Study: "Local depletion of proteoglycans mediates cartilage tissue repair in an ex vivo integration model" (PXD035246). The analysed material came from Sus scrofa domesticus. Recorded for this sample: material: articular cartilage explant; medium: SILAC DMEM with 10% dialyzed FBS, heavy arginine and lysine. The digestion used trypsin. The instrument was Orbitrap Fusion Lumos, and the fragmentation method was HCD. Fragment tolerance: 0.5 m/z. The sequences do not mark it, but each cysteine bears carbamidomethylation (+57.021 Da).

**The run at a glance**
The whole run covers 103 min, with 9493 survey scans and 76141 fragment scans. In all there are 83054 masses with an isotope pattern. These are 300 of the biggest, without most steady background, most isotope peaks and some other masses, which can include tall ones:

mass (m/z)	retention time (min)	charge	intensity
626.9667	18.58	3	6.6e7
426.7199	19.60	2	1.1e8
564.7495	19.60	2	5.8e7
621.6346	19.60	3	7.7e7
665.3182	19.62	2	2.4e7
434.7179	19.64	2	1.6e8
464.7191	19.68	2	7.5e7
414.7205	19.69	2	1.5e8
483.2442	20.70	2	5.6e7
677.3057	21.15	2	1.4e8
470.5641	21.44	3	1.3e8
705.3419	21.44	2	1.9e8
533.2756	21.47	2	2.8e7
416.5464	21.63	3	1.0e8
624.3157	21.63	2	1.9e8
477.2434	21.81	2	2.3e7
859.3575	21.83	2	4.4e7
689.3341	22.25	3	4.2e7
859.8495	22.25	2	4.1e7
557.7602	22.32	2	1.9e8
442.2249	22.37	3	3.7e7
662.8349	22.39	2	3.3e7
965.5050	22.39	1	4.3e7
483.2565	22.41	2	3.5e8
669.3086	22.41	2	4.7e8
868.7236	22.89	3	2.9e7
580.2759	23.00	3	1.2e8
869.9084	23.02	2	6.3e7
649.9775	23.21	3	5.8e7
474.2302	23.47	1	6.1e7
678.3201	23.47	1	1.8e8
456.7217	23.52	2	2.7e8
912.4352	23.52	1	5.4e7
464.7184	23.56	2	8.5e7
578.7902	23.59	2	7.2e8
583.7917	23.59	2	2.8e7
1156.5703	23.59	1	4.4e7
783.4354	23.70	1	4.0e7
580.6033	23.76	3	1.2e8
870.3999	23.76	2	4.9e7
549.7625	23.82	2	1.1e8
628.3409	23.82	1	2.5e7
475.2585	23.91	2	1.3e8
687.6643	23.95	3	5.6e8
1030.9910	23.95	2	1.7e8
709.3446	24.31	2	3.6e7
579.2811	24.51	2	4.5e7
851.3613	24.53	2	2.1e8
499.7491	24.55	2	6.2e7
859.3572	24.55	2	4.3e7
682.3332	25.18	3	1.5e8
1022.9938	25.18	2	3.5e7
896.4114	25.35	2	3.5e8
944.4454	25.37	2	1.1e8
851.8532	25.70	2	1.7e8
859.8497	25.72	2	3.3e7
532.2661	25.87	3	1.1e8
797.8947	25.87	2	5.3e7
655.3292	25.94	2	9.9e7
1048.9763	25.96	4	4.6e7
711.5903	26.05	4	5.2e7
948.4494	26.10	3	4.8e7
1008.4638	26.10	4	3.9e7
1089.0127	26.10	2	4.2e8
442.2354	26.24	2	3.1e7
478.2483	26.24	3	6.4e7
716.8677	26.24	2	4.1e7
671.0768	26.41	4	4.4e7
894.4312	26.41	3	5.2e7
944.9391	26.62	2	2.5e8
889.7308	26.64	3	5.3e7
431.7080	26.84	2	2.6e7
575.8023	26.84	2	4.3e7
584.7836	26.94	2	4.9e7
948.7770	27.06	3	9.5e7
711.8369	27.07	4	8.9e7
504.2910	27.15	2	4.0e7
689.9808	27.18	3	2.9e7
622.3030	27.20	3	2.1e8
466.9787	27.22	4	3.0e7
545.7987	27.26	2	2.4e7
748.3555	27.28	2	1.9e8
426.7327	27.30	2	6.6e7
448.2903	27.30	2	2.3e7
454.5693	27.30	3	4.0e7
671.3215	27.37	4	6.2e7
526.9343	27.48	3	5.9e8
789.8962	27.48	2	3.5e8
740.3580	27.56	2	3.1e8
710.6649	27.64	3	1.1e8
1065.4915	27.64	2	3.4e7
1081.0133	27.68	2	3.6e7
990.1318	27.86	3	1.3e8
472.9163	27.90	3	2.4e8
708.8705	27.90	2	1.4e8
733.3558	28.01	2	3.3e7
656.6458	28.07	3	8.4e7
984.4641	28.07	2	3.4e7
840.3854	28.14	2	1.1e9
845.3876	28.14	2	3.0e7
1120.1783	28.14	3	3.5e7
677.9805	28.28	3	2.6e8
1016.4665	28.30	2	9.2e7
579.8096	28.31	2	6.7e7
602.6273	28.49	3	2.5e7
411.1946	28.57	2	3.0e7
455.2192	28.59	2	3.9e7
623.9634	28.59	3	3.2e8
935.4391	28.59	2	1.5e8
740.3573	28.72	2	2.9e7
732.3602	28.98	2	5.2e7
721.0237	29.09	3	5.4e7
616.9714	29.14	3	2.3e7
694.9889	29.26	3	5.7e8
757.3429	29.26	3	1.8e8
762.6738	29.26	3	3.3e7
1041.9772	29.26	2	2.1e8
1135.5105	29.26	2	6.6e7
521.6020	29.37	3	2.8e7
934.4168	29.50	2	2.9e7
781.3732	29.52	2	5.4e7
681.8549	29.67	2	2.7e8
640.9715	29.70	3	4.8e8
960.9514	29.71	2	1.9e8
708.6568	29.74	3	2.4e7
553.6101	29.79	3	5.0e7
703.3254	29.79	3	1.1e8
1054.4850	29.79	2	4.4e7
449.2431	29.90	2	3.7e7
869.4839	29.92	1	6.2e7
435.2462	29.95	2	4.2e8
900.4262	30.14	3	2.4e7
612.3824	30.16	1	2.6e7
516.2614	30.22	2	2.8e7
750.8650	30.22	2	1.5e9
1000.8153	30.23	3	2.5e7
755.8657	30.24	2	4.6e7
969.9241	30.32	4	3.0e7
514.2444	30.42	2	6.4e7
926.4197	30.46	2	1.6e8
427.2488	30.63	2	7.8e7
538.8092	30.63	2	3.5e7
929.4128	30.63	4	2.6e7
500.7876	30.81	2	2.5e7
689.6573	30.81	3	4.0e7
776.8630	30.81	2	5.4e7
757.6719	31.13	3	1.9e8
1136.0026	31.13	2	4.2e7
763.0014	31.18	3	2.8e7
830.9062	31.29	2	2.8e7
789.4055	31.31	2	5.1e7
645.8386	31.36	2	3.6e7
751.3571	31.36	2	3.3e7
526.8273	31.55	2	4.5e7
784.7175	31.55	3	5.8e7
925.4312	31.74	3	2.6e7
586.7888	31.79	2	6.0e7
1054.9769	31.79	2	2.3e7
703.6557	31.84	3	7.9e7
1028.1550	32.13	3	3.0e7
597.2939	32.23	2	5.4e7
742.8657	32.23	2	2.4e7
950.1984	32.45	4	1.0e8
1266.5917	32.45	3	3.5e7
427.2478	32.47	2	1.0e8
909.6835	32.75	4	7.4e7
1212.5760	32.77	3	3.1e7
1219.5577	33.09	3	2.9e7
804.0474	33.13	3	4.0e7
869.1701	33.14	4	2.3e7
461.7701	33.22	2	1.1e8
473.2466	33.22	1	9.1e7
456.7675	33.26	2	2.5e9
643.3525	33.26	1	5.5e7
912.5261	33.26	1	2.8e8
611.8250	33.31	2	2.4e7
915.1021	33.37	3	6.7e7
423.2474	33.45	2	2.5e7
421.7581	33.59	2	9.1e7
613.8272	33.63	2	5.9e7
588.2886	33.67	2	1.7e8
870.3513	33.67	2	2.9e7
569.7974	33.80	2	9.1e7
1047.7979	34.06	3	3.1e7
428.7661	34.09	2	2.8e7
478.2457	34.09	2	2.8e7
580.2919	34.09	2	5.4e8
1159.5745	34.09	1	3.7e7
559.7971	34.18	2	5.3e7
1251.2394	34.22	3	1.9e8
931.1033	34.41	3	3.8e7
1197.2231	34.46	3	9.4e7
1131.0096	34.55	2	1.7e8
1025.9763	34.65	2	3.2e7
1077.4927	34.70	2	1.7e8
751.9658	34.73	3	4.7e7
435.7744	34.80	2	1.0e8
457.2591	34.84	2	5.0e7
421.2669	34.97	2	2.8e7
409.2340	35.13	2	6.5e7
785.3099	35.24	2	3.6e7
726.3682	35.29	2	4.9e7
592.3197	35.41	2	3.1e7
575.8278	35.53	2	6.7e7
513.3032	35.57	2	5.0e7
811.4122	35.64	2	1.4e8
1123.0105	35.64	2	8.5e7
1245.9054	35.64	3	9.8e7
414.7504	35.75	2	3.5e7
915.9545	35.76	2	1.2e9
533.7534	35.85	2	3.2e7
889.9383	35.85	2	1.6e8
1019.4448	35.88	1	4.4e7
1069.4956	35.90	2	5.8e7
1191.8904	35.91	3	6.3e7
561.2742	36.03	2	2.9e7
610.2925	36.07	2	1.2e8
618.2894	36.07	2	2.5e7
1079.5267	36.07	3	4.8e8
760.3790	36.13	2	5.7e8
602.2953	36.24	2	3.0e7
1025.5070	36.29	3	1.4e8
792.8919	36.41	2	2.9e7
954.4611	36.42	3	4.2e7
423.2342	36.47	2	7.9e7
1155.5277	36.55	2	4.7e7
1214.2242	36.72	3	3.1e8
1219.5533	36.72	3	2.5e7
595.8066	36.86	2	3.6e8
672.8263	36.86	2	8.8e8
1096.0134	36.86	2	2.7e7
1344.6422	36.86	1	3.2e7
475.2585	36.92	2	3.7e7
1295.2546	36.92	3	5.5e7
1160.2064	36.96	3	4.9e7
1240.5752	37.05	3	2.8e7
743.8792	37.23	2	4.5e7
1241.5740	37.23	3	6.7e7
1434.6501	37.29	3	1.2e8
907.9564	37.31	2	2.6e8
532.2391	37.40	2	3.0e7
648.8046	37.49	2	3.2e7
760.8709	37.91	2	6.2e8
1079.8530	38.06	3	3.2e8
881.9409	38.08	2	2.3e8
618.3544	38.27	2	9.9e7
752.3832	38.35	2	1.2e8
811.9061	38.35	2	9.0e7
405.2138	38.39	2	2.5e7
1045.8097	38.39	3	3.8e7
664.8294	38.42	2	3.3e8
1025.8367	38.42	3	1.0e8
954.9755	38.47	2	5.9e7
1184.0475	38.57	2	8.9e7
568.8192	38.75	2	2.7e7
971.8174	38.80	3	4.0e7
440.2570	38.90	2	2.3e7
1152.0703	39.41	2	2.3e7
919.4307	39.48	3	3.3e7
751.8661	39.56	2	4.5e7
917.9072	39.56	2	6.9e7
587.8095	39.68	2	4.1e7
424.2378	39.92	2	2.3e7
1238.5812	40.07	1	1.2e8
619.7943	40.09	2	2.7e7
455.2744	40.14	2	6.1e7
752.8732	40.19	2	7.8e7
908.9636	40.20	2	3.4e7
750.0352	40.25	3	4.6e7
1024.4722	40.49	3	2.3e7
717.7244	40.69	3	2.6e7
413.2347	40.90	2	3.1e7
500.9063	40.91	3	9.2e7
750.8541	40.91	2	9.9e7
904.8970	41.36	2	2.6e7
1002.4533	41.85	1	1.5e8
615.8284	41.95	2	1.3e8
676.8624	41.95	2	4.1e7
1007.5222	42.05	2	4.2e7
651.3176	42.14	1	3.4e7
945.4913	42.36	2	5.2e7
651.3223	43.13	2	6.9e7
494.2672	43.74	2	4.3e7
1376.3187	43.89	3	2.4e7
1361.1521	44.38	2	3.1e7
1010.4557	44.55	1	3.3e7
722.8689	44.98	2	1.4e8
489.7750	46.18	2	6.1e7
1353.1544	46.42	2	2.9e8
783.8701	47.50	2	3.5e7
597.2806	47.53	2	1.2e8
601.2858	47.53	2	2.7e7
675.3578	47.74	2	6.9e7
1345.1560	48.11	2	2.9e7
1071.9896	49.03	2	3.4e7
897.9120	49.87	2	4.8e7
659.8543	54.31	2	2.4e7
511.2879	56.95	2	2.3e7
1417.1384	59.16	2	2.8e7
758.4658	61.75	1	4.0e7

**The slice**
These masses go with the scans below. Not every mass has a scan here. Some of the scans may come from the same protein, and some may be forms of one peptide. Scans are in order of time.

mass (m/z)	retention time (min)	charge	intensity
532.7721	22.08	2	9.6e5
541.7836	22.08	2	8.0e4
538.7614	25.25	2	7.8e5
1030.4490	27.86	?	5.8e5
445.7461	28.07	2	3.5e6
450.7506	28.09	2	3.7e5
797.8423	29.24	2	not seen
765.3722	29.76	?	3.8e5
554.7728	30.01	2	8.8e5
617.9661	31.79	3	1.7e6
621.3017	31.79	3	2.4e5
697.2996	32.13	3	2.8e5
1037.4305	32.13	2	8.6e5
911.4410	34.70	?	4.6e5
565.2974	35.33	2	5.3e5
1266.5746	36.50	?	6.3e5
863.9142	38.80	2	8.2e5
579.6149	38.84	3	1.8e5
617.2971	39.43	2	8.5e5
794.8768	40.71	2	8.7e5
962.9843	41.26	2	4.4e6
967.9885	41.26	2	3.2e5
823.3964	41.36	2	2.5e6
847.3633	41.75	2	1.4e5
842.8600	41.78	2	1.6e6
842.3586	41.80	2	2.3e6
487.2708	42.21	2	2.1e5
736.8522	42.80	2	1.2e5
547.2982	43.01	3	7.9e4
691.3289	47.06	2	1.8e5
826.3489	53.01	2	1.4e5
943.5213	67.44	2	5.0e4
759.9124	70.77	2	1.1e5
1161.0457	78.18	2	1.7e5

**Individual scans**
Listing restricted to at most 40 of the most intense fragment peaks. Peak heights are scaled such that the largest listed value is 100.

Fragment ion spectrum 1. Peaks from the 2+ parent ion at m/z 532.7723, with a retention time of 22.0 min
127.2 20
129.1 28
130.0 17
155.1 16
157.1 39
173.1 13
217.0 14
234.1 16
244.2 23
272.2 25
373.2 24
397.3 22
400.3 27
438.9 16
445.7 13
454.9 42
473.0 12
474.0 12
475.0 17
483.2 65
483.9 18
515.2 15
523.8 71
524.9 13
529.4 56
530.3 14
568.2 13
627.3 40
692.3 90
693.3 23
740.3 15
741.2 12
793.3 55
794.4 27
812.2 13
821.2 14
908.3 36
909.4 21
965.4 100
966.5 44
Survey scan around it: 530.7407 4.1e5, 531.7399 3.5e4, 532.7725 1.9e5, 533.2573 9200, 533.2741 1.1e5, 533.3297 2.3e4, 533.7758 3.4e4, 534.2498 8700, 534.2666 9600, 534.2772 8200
What it could be:
#1 VGDTYERPK (99%)
Marked peaks: a2 or y1-H2O = 129.1, b2 = 157.1, y2 or a3 = 244.2, b3 = 272.2, b4 = 373.2, y6^2 = 397.3, y3 = 400.3, y7^2 = 454.9, y8^2 = 483.2, precursor-H2O^2 = 523.8, y4 = 529.4, y4+i = 530.3, y5 = 692.3, y5+i = 693.3, y6 = 793.3, y6+i = 794.4, b7 = 821.2, y7 = 908.3, y7+i = 909.4, y8 = 965.4, y8+i = 966.5

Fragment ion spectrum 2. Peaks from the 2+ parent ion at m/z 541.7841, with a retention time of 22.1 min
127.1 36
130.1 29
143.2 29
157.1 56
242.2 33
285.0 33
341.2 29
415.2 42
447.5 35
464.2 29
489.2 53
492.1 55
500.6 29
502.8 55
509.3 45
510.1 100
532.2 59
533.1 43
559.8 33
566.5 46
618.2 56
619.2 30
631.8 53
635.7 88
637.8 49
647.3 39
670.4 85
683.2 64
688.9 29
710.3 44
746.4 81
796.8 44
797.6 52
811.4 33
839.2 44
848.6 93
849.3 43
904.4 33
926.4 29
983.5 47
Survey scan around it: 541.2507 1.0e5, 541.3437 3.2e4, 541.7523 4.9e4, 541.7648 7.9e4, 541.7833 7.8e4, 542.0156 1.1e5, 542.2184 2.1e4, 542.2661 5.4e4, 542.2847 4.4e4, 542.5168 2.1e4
What it could be:
#1 VGDTYER(+10.01)PK(+8.01) (40%)
Marked peaks: b2 = 157.1, y7^2 = 464.2, y8^2 = 492.1, y5 = 710.3, y6 = 811.4, y7 = 926.4, y8 = 983.5

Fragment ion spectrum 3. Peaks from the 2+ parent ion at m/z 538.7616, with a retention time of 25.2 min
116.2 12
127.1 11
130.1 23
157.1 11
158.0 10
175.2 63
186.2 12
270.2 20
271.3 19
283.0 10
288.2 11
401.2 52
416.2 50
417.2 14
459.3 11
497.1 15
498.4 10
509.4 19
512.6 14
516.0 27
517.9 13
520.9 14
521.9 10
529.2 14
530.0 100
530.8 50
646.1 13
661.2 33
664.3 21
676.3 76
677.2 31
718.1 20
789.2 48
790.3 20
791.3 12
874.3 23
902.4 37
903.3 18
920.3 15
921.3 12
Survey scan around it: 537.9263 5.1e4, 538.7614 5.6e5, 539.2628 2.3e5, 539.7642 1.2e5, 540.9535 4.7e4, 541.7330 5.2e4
What it could be:
#1 REDMEGAIR (99%)
Marked peaks: y1-H2O = 157.1, y1 = 175.2, y2 = 288.2, b3 = 401.2, y4 = 416.2, y4+i = 417.2, precursor-H2O^2 = 530.0, b5 = 661.2, y6 = 676.3, y6+i = 677.2, b6 = 718.1, b7 = 789.2, b7+i = 790.3, y7 = 791.3, a8 = 874.3, b8 = 902.4, y8 = 920.3

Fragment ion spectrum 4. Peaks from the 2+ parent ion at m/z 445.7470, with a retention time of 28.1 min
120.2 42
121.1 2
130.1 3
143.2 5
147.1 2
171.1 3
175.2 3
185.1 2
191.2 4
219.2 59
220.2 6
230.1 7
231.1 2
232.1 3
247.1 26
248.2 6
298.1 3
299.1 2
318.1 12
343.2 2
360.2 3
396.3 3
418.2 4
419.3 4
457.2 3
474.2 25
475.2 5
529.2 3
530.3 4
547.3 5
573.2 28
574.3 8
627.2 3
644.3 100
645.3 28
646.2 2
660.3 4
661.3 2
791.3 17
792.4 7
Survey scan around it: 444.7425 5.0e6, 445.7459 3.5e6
What it could be:
#1 VFAVNQGR (99%)
Marked peaks: Imm-F = 120.2, y1 = 175.2, a2 = 219.2, y2 = 232.1, b2 = 247.1, b3 = 318.1, y3-NH3 = 343.2, y3 = 360.2, y7^2 = 396.3, y4-NH3 = 457.2, y4 = 474.2, y4+i = 475.2, y5 = 573.2, y5+i = 574.3, y6-NH3 = 627.2, y6 = 644.3, y6+i = 645.3, y7 = 791.3, y7+i = 792.4

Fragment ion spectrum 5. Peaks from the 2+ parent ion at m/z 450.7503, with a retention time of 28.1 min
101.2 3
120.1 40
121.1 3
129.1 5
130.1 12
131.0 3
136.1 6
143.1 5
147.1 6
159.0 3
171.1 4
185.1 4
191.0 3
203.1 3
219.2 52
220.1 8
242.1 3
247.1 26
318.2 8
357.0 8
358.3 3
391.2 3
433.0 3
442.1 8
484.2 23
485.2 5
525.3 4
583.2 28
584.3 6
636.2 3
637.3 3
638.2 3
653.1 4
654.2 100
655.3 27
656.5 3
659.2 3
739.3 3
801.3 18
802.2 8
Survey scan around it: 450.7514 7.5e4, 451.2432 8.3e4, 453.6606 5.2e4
Relative to scan 4, the neutral mass is about 10.01 Da heavier. Shared peaks include scan 4's b2 and b3. Shifted by that mass: that scan's y1 to 185.1, y2 to 242.1, y4 to 484.2, y5 to 583.2, y6 to 654.2.
What it could be:
#1 VFAVNQGR(+10.01) (99%)
Marked peaks: Imm-F = 120.1, y1 = 185.1, a2 = 219.2, y2 = 242.1, b2 = 247.1, b3 = 318.2, y4 = 484.2, y4+i = 485.2, y5 = 583.2, y5+i = 584.3, y6-NH3 = 637.3, y6 = 654.2, y6+i = 655.3, b6 = 659.2, y7 = 801.3, y7+i = 802.2

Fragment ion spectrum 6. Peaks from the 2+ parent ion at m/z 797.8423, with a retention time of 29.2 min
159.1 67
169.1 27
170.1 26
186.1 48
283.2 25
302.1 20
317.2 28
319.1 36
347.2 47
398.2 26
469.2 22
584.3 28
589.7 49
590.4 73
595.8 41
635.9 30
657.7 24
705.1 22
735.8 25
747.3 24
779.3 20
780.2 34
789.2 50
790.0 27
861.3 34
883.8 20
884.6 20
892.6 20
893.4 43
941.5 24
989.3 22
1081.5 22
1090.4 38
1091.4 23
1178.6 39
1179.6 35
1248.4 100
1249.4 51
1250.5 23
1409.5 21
What it could be:
#1 WCGTTQNYDADQK(+8.01) (90%)
Marked peaks: y2 = 283.2, a2 = 319.1, b2 = 347.2, y3 = 398.2, y4 = 469.2, y5 = 584.3, y12^2 = 705.1, y6 = 747.3, precursor-H2O^2 = 789.2, y7 = 861.3, y8 = 989.3, y9 = 1090.4, y9+i = 1091.4, y11 = 1248.4, y11+i = 1249.4

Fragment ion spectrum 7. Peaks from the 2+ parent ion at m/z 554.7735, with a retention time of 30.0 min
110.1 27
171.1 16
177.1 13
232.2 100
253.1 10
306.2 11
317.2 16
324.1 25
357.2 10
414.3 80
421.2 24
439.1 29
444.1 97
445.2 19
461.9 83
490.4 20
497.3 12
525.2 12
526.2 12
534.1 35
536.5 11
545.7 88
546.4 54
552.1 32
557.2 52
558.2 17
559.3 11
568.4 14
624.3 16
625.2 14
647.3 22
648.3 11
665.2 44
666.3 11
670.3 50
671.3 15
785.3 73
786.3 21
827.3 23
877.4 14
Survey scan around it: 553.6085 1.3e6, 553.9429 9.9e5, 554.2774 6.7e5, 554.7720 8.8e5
What it could be:
#1 EGHDLLPDGR (99%)
Marked peaks: Imm-H = 110.1, y2 = 232.2, b3-H2O = 306.2, b3 = 324.1, b4-H2O = 421.2, b4 = 439.1, y4 = 444.1, y4+i = 445.2, y8^2 = 461.9, y9^2 = 490.4, b5-H2O = 534.1, precursor-H2O^2 = 545.7, b5 = 552.1, y5 = 557.2, y5+i = 558.2, b6-H2O = 647.3, b6-H2O+i = 648.3, b6 = 665.2, b6+i = 666.3, y6 = 670.3, y6+i = 671.3, y7 = 785.3, y7+i = 786.3, b8 = 877.4

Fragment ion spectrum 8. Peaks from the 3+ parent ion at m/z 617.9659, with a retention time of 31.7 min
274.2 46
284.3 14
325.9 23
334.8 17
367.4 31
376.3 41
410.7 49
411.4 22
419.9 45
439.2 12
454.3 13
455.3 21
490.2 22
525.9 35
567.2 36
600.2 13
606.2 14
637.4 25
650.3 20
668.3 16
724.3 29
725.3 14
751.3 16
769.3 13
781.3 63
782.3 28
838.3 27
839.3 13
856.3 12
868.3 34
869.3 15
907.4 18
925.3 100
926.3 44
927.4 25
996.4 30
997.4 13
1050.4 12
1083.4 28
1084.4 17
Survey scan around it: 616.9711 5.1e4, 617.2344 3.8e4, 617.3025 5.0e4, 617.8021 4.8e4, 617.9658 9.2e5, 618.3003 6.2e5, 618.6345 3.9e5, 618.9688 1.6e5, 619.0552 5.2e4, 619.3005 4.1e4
What it could be:
#1 HTSLQTTSAGSGSFTDVR (99%)
Marked peaks: y2 = 274.2, b5^2 = 284.3, b6^2 = 334.8, b4 = 439.2, y9-H2O^2 = 454.3, b9-H2O^2 = 455.3, y4 = 490.2, b5 = 567.2, y5 = 637.4, b6-H2O = 650.3, b6 = 668.3, y6 = 724.3, y6+i = 725.3, b7-H2O = 751.3, b7 = 769.3, y7 = 781.3, y7+i = 782.3, b8-H2O = 838.3, b8 = 856.3, y8 = 868.3, y8+i = 869.3, y9-H2O = 907.4, y9 = 925.3, y9+i = 926.3, y10 = 996.4, y10+i = 997.4, y11 = 1083.4, y11+i = 1084.4

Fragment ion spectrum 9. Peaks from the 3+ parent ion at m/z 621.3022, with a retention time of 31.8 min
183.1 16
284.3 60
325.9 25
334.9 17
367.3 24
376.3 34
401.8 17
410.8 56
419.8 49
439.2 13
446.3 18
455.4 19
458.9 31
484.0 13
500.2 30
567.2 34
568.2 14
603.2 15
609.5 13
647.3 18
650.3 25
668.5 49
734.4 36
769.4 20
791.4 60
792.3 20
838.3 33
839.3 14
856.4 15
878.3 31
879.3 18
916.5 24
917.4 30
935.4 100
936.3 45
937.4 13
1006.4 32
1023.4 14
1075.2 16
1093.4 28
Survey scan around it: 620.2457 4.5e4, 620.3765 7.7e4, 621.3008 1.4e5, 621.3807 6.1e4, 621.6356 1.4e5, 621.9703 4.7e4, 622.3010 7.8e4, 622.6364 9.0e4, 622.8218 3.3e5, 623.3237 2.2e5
Against scan 8, this peptide measures about 10.01 Da heavier. Shared peaks include that scan's b4, b5, b6^2 and b8. Shifted by that mass: that scan's y2 to 284.3, y4 to 500.2, y5 to 647.3, y6 to 734.4, y7 to 791.4.
What it could be:
#1 HTSLQTTSAGSGSFTDVR(+10.01) (99%)
Marked peaks: y2 = 284.3, b3 or b6-H2O^2 = 325.9, b6^2 = 334.9, b4 = 439.2, b9-H2O^2 = 455.4, y4 = 500.2, b5 = 567.2, b5+i = 568.2, y5 = 647.3, b6-H2O = 650.3, y6 = 734.4, y7 = 791.4, y7+i = 792.3, b8-H2O = 838.3, b8 = 856.4, y8 = 878.3, y8+i = 879.3, y9-H2O = 917.4, y9 = 935.4, y9+i = 936.3, y10 = 1006.4, y11 = 1093.4

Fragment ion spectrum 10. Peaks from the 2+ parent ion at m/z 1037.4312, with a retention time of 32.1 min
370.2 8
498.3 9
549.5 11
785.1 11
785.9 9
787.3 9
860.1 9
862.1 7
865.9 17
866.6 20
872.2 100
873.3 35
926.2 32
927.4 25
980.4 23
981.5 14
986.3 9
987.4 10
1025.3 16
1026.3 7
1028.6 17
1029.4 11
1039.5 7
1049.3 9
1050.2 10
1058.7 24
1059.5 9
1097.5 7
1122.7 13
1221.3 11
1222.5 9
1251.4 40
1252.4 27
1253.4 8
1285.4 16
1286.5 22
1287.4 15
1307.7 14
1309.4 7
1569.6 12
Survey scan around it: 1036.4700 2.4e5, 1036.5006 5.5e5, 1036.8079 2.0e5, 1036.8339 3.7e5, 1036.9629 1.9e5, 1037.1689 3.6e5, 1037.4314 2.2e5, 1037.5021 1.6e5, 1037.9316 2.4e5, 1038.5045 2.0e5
What it could be:
#1 GFNCESKPEPEETCFDK (60%)
Marked peaks: y8 = 1025.3, y8+i = 1026.3, precursor-H2O^2 = 1028.6, b9 = 1049.3, y10 = 1251.4, y10+i = 1252.4

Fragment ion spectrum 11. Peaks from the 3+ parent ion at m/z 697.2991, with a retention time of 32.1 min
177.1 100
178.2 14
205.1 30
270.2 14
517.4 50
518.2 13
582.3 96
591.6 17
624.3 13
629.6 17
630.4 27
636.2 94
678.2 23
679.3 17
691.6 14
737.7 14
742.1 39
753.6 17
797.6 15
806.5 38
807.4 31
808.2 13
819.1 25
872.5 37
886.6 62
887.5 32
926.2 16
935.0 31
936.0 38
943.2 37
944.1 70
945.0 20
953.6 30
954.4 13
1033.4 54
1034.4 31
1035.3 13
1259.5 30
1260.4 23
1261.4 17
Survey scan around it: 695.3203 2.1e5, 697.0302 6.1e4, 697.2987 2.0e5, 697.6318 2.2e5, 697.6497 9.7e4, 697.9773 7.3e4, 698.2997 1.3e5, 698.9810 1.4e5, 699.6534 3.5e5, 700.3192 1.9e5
What it could be:
#1 GFNCESK(+8.01)PEPEETCFDK(+8.01) (99%)
Marked peaks: a2 = 177.1, b2 = 205.1, y2 = 270.2, y8^2 = 517.4, y15^3 = 629.6, y10^2 = 630.4, y5 = 678.2, precursor-H2O^3 = 691.6, y12^2 = 742.1, y13^2 = 806.5, y14^2 = 886.6, y15^2 = 943.2, y8 = 1033.4, y8+i = 1034.4, y10 = 1259.5, y10+i = 1260.4

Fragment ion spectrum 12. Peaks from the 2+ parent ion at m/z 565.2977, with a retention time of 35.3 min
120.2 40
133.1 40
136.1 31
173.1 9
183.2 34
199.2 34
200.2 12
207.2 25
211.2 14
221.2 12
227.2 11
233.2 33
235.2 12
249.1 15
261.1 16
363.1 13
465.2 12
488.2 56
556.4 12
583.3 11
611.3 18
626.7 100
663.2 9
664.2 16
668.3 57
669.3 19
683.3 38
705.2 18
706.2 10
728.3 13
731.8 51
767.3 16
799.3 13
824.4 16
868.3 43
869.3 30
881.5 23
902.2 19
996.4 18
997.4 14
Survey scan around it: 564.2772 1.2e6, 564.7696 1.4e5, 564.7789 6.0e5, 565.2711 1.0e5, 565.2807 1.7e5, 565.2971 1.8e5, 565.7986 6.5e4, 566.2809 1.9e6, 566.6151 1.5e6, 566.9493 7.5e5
What it could be:
#1 FTNVGPDTIR(+10.01) (99%)
Marked peaks: a2 = 221.2, b2 = 249.1, b3 = 363.1, precursor-H2O^2 = 556.4, y5 = 611.3, y6 = 668.3, y6+i = 669.3, y7 = 767.3, y8 = 881.5

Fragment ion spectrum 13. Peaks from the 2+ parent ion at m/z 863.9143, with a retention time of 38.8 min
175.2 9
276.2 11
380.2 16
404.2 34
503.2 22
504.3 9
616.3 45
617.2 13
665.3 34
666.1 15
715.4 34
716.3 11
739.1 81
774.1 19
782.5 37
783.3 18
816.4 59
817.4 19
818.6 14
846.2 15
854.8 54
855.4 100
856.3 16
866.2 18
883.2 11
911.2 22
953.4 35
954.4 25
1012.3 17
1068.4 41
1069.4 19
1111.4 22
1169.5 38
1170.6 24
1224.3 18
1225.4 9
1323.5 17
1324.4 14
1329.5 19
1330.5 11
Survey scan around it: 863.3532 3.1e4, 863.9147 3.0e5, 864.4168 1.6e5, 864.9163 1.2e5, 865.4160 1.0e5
What it could be:
#1 YSFCTDHTVLVQTR (99%)
Marked peaks: y1 = 175.2, y2 = 276.2, b3-H2O = 380.2, y3 = 404.2, y4 = 503.2, y4+i = 504.3, y5 = 616.3, y5+i = 617.2, y11^2 = 665.3, y6 = 715.4, y6+i = 716.3, y12^2 = 739.1, b6 = 774.1, y13^2 = 782.5, y7 = 816.4, y7+i = 817.4, precursor-H2O^2 = 854.8, a7 = 883.2, b7 = 911.2, y8 = 953.4, y8+i = 954.4, b8 = 1012.3, y9 = 1068.4, y9+i = 1069.4, b9 = 1111.4, y10 = 1169.5, y10+i = 1170.6, b10 = 1224.3, b10+i = 1225.4, b11 = 1323.5, b11+i = 1324.4, y11 = 1329.5, y11+i = 1330.5

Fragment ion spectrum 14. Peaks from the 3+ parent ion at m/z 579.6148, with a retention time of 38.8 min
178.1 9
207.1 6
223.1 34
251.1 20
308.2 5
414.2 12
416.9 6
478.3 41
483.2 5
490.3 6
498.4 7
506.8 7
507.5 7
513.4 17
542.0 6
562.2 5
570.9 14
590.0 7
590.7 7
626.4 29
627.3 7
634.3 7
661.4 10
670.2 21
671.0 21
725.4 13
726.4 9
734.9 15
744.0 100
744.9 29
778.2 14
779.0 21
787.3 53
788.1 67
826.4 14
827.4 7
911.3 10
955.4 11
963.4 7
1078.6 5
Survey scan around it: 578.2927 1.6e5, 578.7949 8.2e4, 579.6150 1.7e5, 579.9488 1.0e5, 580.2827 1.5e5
Relative to scan 13, this peptide measures about 10.01 Da heavier. Recurring here: scan 13's b7. Moved by the same mass: that scan's y3 to 414.2, y4 to 513.4, y5 to 626.4, y6 to 725.4, y7 to 826.4.
What it could be:
#1 YSFCTDHTVLVQTR(+10.01) (99%)
Marked peaks: a2 = 223.1, b2 = 251.1, y3 = 414.2, b8^2 = 506.8, y4 = 513.4, y5 = 626.4, y5+i = 627.3, y11-H2O^2 = 661.4, y11^2 = 670.2, y6 = 725.4, y12-H2O^2 = 734.9, y12^2 = 744.0, y13^2 = 787.3, y7 = 826.4, y7+i = 827.4, b7 = 911.3, y9 = 1078.6

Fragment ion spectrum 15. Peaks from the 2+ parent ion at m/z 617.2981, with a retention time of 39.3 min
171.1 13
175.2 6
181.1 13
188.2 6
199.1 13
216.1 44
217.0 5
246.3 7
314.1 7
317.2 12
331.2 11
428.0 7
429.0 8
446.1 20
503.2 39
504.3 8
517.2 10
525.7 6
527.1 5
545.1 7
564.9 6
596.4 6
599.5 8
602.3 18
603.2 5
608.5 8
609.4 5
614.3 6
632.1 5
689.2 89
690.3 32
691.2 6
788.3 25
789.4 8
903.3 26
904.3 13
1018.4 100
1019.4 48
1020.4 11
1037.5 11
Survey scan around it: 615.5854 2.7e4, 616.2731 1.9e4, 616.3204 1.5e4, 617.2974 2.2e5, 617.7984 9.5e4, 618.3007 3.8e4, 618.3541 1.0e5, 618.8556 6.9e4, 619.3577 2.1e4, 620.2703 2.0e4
What it could be:
#1 SQDDVSVWAAR (99%)
Marked peaks: y1 = 175.2, a2 = 188.2, b2-NH3 = 199.1, b2 = 216.1, y2 = 246.3, b3-NH3 = 314.1, y3 = 317.2, b3 = 331.2, b4-H2O = 428.0, b4-NH3 = 429.0, b4 = 446.1, y4 = 503.2, y4+i = 504.3, a5 = 517.2, b5-H2O = 527.1, b5 = 545.1, y10-H2O^2 = 564.9, y5 = 602.3, y5+i = 603.2, precursor-H2O^2 = 608.5, b6-H2O = 614.3, b6 = 632.1, y6 = 689.2, y6+i = 690.3, y7 = 788.3, y7+i = 789.4, y8 = 903.3, y8+i = 904.3, y9 = 1018.4, y9+i = 1019.4

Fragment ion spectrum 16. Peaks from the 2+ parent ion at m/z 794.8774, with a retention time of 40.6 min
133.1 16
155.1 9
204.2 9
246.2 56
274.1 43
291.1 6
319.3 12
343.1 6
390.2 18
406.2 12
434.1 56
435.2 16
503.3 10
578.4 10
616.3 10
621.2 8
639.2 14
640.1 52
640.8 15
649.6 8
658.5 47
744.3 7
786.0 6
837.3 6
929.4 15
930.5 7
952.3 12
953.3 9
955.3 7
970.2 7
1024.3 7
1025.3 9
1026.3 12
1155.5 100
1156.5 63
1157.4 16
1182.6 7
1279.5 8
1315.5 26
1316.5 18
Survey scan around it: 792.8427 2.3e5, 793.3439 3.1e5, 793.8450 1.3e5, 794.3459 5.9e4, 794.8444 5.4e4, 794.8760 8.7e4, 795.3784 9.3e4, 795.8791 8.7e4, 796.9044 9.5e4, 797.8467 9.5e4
What it could be:
#1 CLCPEGQQLLADGK (99%)
Marked peaks: a1 = 133.1, y2 = 204.2, a2 = 246.2, b2 = 274.1, y3 = 319.3, y4 = 390.2, a3 = 406.2, b3 = 434.1, b3+i = 435.2, y5 = 503.3, y11^2 = 578.4, y6 = 616.3, y12-H2O^2 = 649.6, y12^2 = 658.5, y7 = 744.3, precursor-H2O^2 = 786.0, y9 = 929.4, y9+i = 930.5, b8-H2O = 955.3, y11 = 1155.5, y11+i = 1156.5, b10-NH3 = 1182.6, y12 = 1315.5, y12+i = 1316.5

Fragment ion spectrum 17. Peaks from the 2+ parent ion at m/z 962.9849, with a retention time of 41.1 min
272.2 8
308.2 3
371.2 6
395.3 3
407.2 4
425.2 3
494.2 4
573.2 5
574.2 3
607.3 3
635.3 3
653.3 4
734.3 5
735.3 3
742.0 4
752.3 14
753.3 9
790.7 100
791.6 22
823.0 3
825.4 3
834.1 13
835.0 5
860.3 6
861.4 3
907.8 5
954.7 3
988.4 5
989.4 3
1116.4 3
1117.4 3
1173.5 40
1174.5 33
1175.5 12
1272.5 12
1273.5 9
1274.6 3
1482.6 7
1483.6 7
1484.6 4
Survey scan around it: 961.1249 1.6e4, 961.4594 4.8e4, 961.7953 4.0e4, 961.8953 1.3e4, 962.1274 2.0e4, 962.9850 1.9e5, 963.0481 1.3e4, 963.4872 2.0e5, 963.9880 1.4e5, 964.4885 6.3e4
What it could be:
#1 EESPPLVGQQSTVSDVPR (99%)
Marked peaks: y2 = 272.2, y3 = 371.2, y5 = 573.2, b6-H2O = 635.3, b6 = 653.3, b7-H2O = 734.3, b7-H2O+i = 735.3, y14^2 = 742.0, b7 = 752.3, b7+i = 753.3, y15^2 = 790.7, y16^2 = 834.1, y8 = 860.3, y8+i = 861.4, y9 = 988.4, y9+i = 989.4, y10 = 1116.4, y10+i = 1117.4, y11 = 1173.5, y11+i = 1174.5, y12 = 1272.5, y12+i = 1273.5, y14 = 1482.6, y14+i = 1483.6

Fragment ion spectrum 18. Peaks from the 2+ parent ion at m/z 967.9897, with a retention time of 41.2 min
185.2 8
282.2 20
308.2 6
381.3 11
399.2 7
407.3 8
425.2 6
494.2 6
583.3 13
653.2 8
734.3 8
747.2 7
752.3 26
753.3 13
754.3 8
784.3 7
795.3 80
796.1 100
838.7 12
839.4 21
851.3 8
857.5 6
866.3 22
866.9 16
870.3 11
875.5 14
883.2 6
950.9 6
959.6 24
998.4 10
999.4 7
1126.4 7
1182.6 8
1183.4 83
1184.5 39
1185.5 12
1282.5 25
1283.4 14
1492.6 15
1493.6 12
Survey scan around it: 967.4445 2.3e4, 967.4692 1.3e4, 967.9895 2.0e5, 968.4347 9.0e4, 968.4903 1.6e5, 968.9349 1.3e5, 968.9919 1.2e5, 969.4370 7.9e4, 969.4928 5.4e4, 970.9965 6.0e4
Against scan 17, the neutral mass is about 10.01 Da heavier. The peaks in common include scan 17's b6 and b7. Moved by the same mass: that scan's y2 to 282.2, y3 to 381.3, y5 to 583.3, y8 to 870.3, y9 to 998.4.
What it could be:
#1 EESPPLVGQQSTVSDVPR(+10.01) (99%)
Marked peaks: y1 = 185.2, y2 = 282.2, y3 = 381.3, b4-H2O = 425.2, y5 = 583.3, b6 = 653.2, b7-H2O = 734.3, y14^2 = 747.2, b7 = 752.3, b7+i = 753.3, y15^2 = 795.3, y16^2 = 839.4, y8 = 870.3, y9 = 998.4, y9+i = 999.4, y10 = 1126.4, y11 = 1183.4, y11+i = 1184.5, y12 = 1282.5, y12+i = 1283.4, y14 = 1492.6, y14+i = 1493.6

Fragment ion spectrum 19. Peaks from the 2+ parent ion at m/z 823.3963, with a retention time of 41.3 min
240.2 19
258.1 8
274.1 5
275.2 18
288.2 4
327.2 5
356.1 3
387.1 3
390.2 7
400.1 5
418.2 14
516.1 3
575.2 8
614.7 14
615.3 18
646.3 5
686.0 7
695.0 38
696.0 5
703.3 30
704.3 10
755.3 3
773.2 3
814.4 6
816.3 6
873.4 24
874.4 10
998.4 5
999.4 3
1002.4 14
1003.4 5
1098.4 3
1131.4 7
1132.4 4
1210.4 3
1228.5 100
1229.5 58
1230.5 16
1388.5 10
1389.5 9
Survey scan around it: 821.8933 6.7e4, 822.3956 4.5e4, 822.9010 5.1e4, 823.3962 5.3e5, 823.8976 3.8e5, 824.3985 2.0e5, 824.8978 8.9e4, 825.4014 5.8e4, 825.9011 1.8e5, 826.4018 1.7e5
What it could be:
#1 GSICPEEGIGAGTELR (99%)
Marked peaks: b3-H2O = 240.2, b3 = 258.1, y2 = 288.2, a4 = 390.2, b4 = 418.2, y5 = 575.2, y12^2 = 614.7, y6 = 646.3, y13^2 = 695.0, y7 = 703.3, y7+i = 704.3, b7-H2O = 755.3, b7 = 773.2, precursor-H2O^2 = 814.4, y8 = 816.3, y9 = 873.4, y9+i = 874.4, y10 = 1002.4, y10+i = 1003.4, y11 = 1131.4, y11+i = 1132.4, y12-H2O = 1210.4, y12 = 1228.5, y13 = 1388.5, y13+i = 1389.5

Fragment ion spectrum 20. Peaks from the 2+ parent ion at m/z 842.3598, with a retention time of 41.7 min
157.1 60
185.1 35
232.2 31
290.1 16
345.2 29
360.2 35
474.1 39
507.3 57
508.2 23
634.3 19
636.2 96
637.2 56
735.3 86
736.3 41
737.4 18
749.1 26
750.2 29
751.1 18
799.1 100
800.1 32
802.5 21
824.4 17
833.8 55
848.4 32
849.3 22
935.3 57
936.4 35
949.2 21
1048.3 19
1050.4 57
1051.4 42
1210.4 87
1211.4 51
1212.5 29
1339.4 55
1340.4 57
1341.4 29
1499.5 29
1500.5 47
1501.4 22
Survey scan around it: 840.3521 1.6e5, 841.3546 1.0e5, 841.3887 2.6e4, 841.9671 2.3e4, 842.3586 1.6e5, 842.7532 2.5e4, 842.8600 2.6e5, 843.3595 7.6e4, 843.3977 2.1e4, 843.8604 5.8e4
What it could be:
#1 SPCECDSLVEFQGR (99%)
Marked peaks: a2 = 157.1, b2 = 185.1, y2 = 232.2, b3 = 345.2, y3 = 360.2, b4 = 474.1, y4 = 507.3, y4+i = 508.2, b5 = 634.3, y5 = 636.2, y6 = 735.3, y6+i = 736.3, b6 = 749.1, y12^2 = 750.2, y13^2 = 799.1, y7 = 848.4, y7+i = 849.3, y8 = 935.3, y8+i = 936.4, b8 = 949.2, b9 = 1048.3, y9 = 1050.4, y9+i = 1051.4, y10 = 1210.4, y10+i = 1211.4, y11 = 1339.4, y11+i = 1340.4, y12 = 1499.5

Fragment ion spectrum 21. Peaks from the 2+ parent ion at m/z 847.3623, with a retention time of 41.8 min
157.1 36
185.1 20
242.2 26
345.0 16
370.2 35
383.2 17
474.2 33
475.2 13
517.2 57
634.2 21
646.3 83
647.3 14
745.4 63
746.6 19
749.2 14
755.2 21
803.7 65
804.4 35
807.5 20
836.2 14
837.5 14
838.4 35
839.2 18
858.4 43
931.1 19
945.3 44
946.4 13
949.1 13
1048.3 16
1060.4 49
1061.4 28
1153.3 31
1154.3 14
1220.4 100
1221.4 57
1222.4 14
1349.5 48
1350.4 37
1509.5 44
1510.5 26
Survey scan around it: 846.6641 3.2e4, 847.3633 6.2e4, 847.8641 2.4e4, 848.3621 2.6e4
Compared with scan 20, the neutral mass is about 10.01 Da heavier. Shared peaks include scan 20's b3, b4, b5, b6, b8 and b9. Moved by the same mass: that scan's y2 to 242.2, y3 to 370.2, y4 to 517.2, y5 to 646.3, y6 to 745.4.
What it could be:
#1 SPCECDSLVEFQGR(+10.01) (99%)
Marked peaks: a2 = 157.1, y1 or b2 = 185.1, y2 = 242.2, b3 = 345.0, y3 = 370.2, b4 = 474.2, b4+i = 475.2, y4 = 517.2, b5 = 634.2, y5 = 646.3, y5+i = 647.3, y6 = 745.4, y6+i = 746.6, b6 = 749.2, y12^2 = 755.2, y13^2 = 803.7, b7 = 836.2, precursor-H2O^2 = 838.4, y7 = 858.4, b8-H2O = 931.1, y8 = 945.3, y8+i = 946.4, b8 = 949.1, b9 = 1048.3, y9 = 1060.4, y9+i = 1061.4, y10 = 1220.4, y10+i = 1221.4, y11 = 1349.5, y11+i = 1350.4, y12 or b13 = 1509.5

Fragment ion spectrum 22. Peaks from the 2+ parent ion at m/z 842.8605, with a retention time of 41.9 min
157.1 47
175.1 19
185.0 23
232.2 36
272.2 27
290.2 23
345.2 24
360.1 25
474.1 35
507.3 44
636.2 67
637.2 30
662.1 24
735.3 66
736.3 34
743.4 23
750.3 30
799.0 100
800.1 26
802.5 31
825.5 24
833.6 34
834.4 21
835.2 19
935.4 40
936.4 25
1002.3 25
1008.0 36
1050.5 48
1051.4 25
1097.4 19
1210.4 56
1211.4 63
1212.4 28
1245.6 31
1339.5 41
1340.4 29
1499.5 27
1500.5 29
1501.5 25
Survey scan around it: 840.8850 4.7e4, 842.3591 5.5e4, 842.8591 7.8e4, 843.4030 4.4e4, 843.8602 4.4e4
What it could be:
#1 SPCECDSLVEFQGR with an M+1 precursor (99%)
Marked peaks: a2 = 157.1, y1 = 175.1, b2 = 185.0, y2 = 232.2, b3 = 345.2, y3 = 360.1, b4 = 474.1, y4 = 507.3, y5 = 636.2, y5+i = 637.2, y6 = 735.3, y6+i = 736.3, y12^2 = 750.3, y13^2 = 799.0, precursor-H2O^2 = 833.6, y8 = 935.4, y8+i = 936.4, y9 = 1050.5, y9+i = 1051.4, y10 = 1210.4, y11 = 1339.5, y11+i = 1340.4, y12 = 1499.5, y12+i = 1500.5

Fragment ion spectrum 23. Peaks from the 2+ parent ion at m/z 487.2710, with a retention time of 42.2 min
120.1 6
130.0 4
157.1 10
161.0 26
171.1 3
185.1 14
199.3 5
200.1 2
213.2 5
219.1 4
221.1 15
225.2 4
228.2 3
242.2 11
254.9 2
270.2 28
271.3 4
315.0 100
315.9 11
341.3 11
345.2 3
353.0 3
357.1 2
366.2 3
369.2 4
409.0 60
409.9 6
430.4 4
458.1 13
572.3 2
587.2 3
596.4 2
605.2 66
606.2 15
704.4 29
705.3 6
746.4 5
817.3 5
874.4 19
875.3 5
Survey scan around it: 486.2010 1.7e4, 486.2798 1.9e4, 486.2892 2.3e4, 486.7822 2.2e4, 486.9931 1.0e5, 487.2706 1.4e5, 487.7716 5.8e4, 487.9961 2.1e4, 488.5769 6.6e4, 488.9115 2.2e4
What it could be:
#1 VGLVFTDGR(+10.01) (99%)
Marked peaks: Imm-F = 120.1, b2 = 157.1, y1 = 185.1, y2-NH3 = 225.2, y2 or a3 = 242.2, b3 = 270.2, a4 = 341.3, y3 = 357.1, b4 = 369.2, y7^2 = 409.0, y4 = 458.1, y5-H2O = 587.2, y5 = 605.2, y5+i = 606.2, y6 = 704.4, y6+i = 705.3, y7 = 817.3, y8 = 874.4, y8+i = 875.3

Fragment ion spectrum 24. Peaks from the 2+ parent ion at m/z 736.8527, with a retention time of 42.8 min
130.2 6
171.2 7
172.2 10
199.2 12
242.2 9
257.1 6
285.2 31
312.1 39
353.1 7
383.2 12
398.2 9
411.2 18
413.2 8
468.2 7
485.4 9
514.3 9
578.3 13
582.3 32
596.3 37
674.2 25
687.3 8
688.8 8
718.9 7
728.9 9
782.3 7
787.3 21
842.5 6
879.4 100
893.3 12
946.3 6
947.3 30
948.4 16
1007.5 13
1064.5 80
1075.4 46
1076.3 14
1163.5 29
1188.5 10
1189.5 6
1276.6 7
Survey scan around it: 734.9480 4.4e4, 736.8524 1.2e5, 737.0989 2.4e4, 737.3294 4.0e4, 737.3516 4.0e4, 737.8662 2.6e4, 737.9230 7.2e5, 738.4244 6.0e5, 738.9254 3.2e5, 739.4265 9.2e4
What it could be:
#1 GNLLQCICTGNGR(+10.01) (99%)
Marked peaks: b2 = 172.2, y2 = 242.2, a3 = 257.1, b3 = 285.2, b4 = 398.2, y4 = 413.2, y5 = 514.3, y6 = 674.2, b7-NH3 = 782.3, y7 = 787.3, y8 = 947.3, y8+i = 948.4, y9 = 1075.4, y9+i = 1076.3, y10 = 1188.5, y10+i = 1189.5

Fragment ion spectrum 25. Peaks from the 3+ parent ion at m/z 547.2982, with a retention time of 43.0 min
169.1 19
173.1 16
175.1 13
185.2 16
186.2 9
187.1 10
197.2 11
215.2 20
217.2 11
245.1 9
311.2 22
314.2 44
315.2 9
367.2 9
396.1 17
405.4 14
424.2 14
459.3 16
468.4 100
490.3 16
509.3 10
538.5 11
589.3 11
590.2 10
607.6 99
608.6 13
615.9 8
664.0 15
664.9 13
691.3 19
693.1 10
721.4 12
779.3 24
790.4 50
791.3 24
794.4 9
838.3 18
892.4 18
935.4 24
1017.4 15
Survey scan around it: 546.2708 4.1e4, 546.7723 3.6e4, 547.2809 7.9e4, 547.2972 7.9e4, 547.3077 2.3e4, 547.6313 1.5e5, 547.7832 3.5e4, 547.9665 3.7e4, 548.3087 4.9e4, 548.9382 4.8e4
What it could be:
#1 VDVIPVNLPGEHGQR(+10.01) (99%)
Marked peaks: y1 = 185.2, a2 = 187.1, b2 = 215.2, b3 = 314.2, y7^2 = 396.1, y11^3 = 405.4, y4-NH3 = 490.3, y9^2 = 509.3, y11^2 = 607.6, y12^2 = 664.0, y7 = 790.4, y7+i = 791.3, y9 = 1017.4

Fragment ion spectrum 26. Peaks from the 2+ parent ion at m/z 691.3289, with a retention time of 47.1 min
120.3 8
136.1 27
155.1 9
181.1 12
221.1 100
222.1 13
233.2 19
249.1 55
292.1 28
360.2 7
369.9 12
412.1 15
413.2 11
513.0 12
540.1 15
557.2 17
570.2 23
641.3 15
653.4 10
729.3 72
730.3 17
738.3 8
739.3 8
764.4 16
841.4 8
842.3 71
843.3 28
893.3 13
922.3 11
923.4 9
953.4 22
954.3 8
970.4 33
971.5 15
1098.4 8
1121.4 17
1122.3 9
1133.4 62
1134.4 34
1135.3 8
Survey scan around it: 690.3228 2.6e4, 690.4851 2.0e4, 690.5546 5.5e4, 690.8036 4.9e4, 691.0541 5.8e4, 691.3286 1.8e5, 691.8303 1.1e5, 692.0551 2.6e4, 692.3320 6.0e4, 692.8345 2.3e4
What it could be:
#1 TFYQIGDSWEK(+8.01) (99%)
Marked peaks: Imm-Y = 136.1, y1 = 155.1, a2 = 221.1, b2 = 249.1, b3 = 412.1, b4 = 540.1, y4 = 557.2, b5 = 653.4, y6 = 729.3, y6+i = 730.3, y7 = 842.3, y7+i = 843.3, y8-NH3 = 953.4, y8-NH3+i = 954.3, y8 = 970.4, y8+i = 971.5, b9 = 1098.4, y9 = 1133.4, y9+i = 1134.4

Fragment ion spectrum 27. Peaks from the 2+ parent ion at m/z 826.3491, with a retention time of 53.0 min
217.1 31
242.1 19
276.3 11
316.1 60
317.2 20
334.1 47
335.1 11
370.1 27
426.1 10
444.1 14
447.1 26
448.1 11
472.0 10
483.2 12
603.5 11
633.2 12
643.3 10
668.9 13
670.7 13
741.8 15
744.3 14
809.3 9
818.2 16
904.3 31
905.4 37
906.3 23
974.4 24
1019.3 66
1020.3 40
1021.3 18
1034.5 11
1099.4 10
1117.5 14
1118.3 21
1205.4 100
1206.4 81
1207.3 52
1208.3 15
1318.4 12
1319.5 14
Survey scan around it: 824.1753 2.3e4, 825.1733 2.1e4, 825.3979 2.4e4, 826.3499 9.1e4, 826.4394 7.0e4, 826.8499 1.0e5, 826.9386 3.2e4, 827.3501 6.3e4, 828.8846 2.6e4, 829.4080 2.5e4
What it could be:
#1 DSMIWDCTCIGAGR(+10.01) (99%)
Marked peaks: y2 = 242.1, b3-H2O = 316.1, b3 = 334.1, y4 = 370.1, b4 = 447.1, y5 = 483.2, y10^2 = 603.5, b5 = 633.2, y6 = 643.3, y7 = 744.3, precursor-NH3^2 = 818.2, y8 = 904.3, y9 = 1019.3, y9+i = 1020.3, y10 = 1205.4, y10+i = 1206.4, y11 = 1318.4

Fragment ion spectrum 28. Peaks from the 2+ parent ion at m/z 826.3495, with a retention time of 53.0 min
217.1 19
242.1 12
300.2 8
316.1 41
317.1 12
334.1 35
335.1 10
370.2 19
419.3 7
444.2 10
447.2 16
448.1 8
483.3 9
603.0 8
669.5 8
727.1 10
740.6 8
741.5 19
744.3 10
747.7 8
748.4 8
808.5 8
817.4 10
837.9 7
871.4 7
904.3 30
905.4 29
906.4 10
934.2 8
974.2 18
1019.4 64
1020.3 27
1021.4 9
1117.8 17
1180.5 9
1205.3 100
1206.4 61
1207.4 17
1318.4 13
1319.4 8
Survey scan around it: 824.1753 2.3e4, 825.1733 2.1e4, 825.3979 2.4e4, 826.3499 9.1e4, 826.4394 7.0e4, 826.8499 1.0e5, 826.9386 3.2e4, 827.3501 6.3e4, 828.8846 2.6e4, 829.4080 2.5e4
The same precursor as scan 27 and at about the same time. The peaks in common include that scan's y2, y4, y5, y7, y8, y9, y10 and y11.
What it could be:
#1 DSMIWDCTCIGAGR(+10.01) (99%)
Marked peaks: y2 = 242.1, b3-H2O = 316.1, b3 = 334.1, y4 = 370.2, a4 = 419.3, b4 = 447.2, y5 = 483.3, y7 = 744.3, b6 = 748.4, precursor-H2O^2 = 817.4, y8 = 904.3, y9 = 1019.4, y9+i = 1020.3, y10 = 1205.3, y10+i = 1206.4, y11 = 1318.4, y11+i = 1319.4

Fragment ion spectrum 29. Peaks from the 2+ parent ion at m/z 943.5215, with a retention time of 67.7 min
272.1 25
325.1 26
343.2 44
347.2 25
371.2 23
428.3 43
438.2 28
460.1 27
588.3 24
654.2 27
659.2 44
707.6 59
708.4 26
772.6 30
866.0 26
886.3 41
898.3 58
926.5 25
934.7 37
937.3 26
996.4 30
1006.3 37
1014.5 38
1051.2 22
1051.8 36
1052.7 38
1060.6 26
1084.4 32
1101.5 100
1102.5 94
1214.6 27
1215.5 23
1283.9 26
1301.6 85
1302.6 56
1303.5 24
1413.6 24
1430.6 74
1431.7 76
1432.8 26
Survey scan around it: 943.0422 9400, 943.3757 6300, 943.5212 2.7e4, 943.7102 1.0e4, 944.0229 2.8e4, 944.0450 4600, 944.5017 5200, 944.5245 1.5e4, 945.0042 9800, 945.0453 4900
What it could be:
#1 TLGALESLSQNLAQLTAR (99%)
Marked peaks: b3 = 272.1, b4-H2O = 325.1, b4 = 343.2, y3 = 347.2, b5-H2O = 438.2, y4 = 460.1, y5 = 588.3, b7-H2O = 654.2, y6 = 659.2, y14^2 = 772.6, y8 = 886.3, precursor-H2O^2 = 934.7, y9-H2O = 996.4, y9 = 1014.5, y10 = 1101.5, y11 = 1214.6, y11+i = 1215.5, y12 = 1301.6, y12+i = 1302.6, y13-NH3 = 1413.6, y13 = 1430.6, y13+i = 1431.7

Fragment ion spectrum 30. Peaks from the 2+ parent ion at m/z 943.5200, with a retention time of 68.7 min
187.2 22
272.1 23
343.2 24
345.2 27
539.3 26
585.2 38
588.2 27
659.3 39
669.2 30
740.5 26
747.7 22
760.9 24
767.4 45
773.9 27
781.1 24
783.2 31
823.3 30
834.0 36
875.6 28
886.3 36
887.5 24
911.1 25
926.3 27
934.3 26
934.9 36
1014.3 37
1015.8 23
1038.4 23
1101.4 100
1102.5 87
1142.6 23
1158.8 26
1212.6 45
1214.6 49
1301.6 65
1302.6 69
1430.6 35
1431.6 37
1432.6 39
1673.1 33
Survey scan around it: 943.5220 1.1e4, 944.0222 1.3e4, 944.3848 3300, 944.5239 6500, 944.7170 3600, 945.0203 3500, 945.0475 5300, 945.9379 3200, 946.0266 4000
Same precursor as scan 29. Shared peaks include that scan's y5, y6, y8, y9, y10, y11, y12 and y13.
What it could be:
#1 TLGALESLSQNLAQLTAR (99%)
Marked peaks: b3 = 272.1, b4 = 343.2, b6 = 585.2, y5 = 588.2, y6 = 659.3, y8 = 886.3, y8+i = 887.5, precursor-H2O^2 = 934.3, y9 = 1014.3, y10 = 1101.4, y10+i = 1102.5, y11 = 1214.6, y12 = 1301.6, y13 = 1430.6, y13+i = 1431.6

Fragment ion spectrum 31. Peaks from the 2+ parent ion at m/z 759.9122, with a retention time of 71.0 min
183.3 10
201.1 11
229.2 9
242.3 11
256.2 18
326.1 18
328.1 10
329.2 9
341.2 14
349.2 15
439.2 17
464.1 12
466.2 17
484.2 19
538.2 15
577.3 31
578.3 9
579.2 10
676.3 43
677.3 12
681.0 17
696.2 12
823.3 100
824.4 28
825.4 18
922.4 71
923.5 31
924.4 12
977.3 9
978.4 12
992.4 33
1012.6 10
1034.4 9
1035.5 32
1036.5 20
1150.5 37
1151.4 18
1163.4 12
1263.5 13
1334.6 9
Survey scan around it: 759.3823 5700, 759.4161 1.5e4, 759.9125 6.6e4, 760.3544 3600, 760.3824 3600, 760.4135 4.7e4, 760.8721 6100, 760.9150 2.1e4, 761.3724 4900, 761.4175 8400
What it could be:
#1 TGPLDLVFVIDSSR (99%)
Marked peaks: b3 = 256.2, a4 = 341.2, y3 = 349.2, y4 = 464.1, b5-H2O = 466.2, b5 = 484.2, y5 = 577.3, y5+i = 578.3, b6-H2O = 579.2, y6 = 676.3, y6+i = 677.3, y12^2 = 681.0, b7 = 696.2, y7 = 823.3, y7+i = 824.4, y8 = 922.4, y8+i = 923.5, y9 = 1035.5, y9+i = 1036.5, y10 = 1150.5, y10+i = 1151.4, y11 = 1263.5

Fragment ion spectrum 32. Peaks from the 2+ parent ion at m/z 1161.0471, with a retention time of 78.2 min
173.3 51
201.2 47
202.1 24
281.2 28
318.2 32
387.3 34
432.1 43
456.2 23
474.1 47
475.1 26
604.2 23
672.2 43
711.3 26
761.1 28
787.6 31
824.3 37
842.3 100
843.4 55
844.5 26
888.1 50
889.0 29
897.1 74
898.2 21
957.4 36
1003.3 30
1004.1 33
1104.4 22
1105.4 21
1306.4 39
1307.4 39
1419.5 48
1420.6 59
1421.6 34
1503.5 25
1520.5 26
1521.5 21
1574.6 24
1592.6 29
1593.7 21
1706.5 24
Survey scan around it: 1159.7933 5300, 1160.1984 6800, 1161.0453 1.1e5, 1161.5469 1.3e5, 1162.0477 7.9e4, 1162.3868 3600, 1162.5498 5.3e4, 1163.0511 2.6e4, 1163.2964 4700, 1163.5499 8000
What it could be:
#1 TGLDSPTGIDFSDITANSFTVY (99%)
Marked peaks: y2 = 281.2, b4 = 387.3, b5-H2O = 456.2, b5 = 474.1, b7 = 672.2, b8-H2O = 711.3, b9-H2O = 824.3, b9 = 842.3, b9+i = 843.4, b10 = 957.4, b11 = 1104.4, b13 = 1306.4, b13+i = 1307.4, b14 = 1419.5, b15 = 1520.5, b15+i = 1521.5, y14-H2O = 1574.6, y14 = 1592.6, y14+i = 1593.7

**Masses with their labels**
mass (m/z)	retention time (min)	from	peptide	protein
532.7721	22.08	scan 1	VGDTYERPK	Fibronectin (A0A8D1YVG8)
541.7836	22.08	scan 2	VGDTYER(+10.01)PK(+8.01) (only a guess)	Fibronectin (A0A8D1YVG8), if the peptide is right
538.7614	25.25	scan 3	REDMEGAIR	Matrilin-4 (A0A8D1X2K0)
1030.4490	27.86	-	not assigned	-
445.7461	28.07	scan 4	VFAVNQGR	Fibronectin (A0A8D1YVG8)
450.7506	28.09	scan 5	VFAVNQGR(+10.01)	Fibronectin (A0A8D1YVG8)
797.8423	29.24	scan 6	WCGTTQNYDADQK(+8.01)	Fibronectin (A0A8D1YVG8)
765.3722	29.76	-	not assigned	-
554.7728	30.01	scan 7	EGHDLLPDGR	Matrilin-4 (A0A8D1X2K0)
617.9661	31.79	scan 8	HTSLQTTSAGSGSFTDVR	Fibronectin (A0A8D1YVG8)
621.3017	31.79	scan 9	HTSLQTTSAGSGSFTDVR(+10.01)	Fibronectin (A0A8D1YVG8)
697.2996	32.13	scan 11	GFNCESK(+8.01)PEPEETCFDK(+8.01)	Fibronectin (A0A8D1YVG8)
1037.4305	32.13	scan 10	GFNCESKPEPEETCFDK (uncertain)	Fibronectin (A0A8D1YVG8), if the peptide is right
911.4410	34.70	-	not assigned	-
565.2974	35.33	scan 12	FTNVGPDTIR(+10.01)	Fibronectin (A0A8D1YVG8)
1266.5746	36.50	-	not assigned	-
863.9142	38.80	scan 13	YSFCTDHTVLVQTR	Fibronectin (A0A8D1YVG8)
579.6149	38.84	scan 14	YSFCTDHTVLVQTR(+10.01)	Fibronectin (A0A8D1YVG8)
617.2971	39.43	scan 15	SQDDVSVWAAR	Matrilin-4 (A0A8D1X2K0)
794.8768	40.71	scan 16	CLCPEGQQLLADGK	Matrilin-4 (A0A8D1X2K0)
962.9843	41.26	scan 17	EESPPLVGQQSTVSDVPR	Fibronectin (A0A8D1YVG8)
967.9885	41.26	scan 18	EESPPLVGQQSTVSDVPR(+10.01)	Fibronectin (A0A8D1YVG8)
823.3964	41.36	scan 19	GSICPEEGIGAGTELR	Matrilin-4 (A0A8D1X2K0)
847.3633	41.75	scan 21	SPCECDSLVEFQGR(+10.01)	Matrilin-4 (A0A8D1X2K0)
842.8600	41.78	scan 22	SPCECDSLVEFQGR with an M+1 precursor	Matrilin-4 (A0A8D1X2K0)
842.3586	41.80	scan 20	SPCECDSLVEFQGR	Matrilin-4 (A0A8D1X2K0)
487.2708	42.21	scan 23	VGLVFTDGR(+10.01)	Matrilin-4 (A0A8D1X2K0)
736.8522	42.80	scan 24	GNLLQCICTGNGR(+10.01)	Fibronectin (A0A8D1YVG8)
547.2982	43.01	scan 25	VDVIPVNLPGEHGQR(+10.01)	Fibronectin (A0A8D1YVG8)
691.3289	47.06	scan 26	TFYQIGDSWEK(+8.01)	Fibronectin (A0A8D1YVG8)
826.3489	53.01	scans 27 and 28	DSMIWDCTCIGAGR(+10.01)	Fibronectin (A0A8D1YVG8)
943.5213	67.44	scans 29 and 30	TLGALESLSQNLAQLTAR	Matrilin-4 (A0A8D1X2K0)
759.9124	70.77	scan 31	TGPLDLVFVIDSSR	Matrilin-4 (A0A8D1X2K0)
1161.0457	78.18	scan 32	TGLDSPTGIDFSDITANSFTVY	Fibronectin (A0A8D1YVG8)

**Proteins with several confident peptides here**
- Scans 1, 4, 5, 6, 8, 9, 11, 12, 13, 14, 17, 18, 24, 25, 26, 27, 28 and 32: 13 peptides of Fibronectin (A0A8D1YVG8). These scans cover residues 84-100, 108-130, 254-266, 274-291, 399-412, 446-458, 569-579, 940-954, 978-985, 1276-1285, 1357-1378 and 1436-1453 of its 2339 residues. Scans 2 and 10 may belong here too.
- Scans 3, 7, 15, 16, 19, 20, 21, 22, 23, 29, 30 and 31: 9 peptides of Matrilin-4 (A0A8D1X2K0). These scans cover residues 32-45, 96-104, 327-336, 364-377, 495-514 and 565-612 of its 624 residues.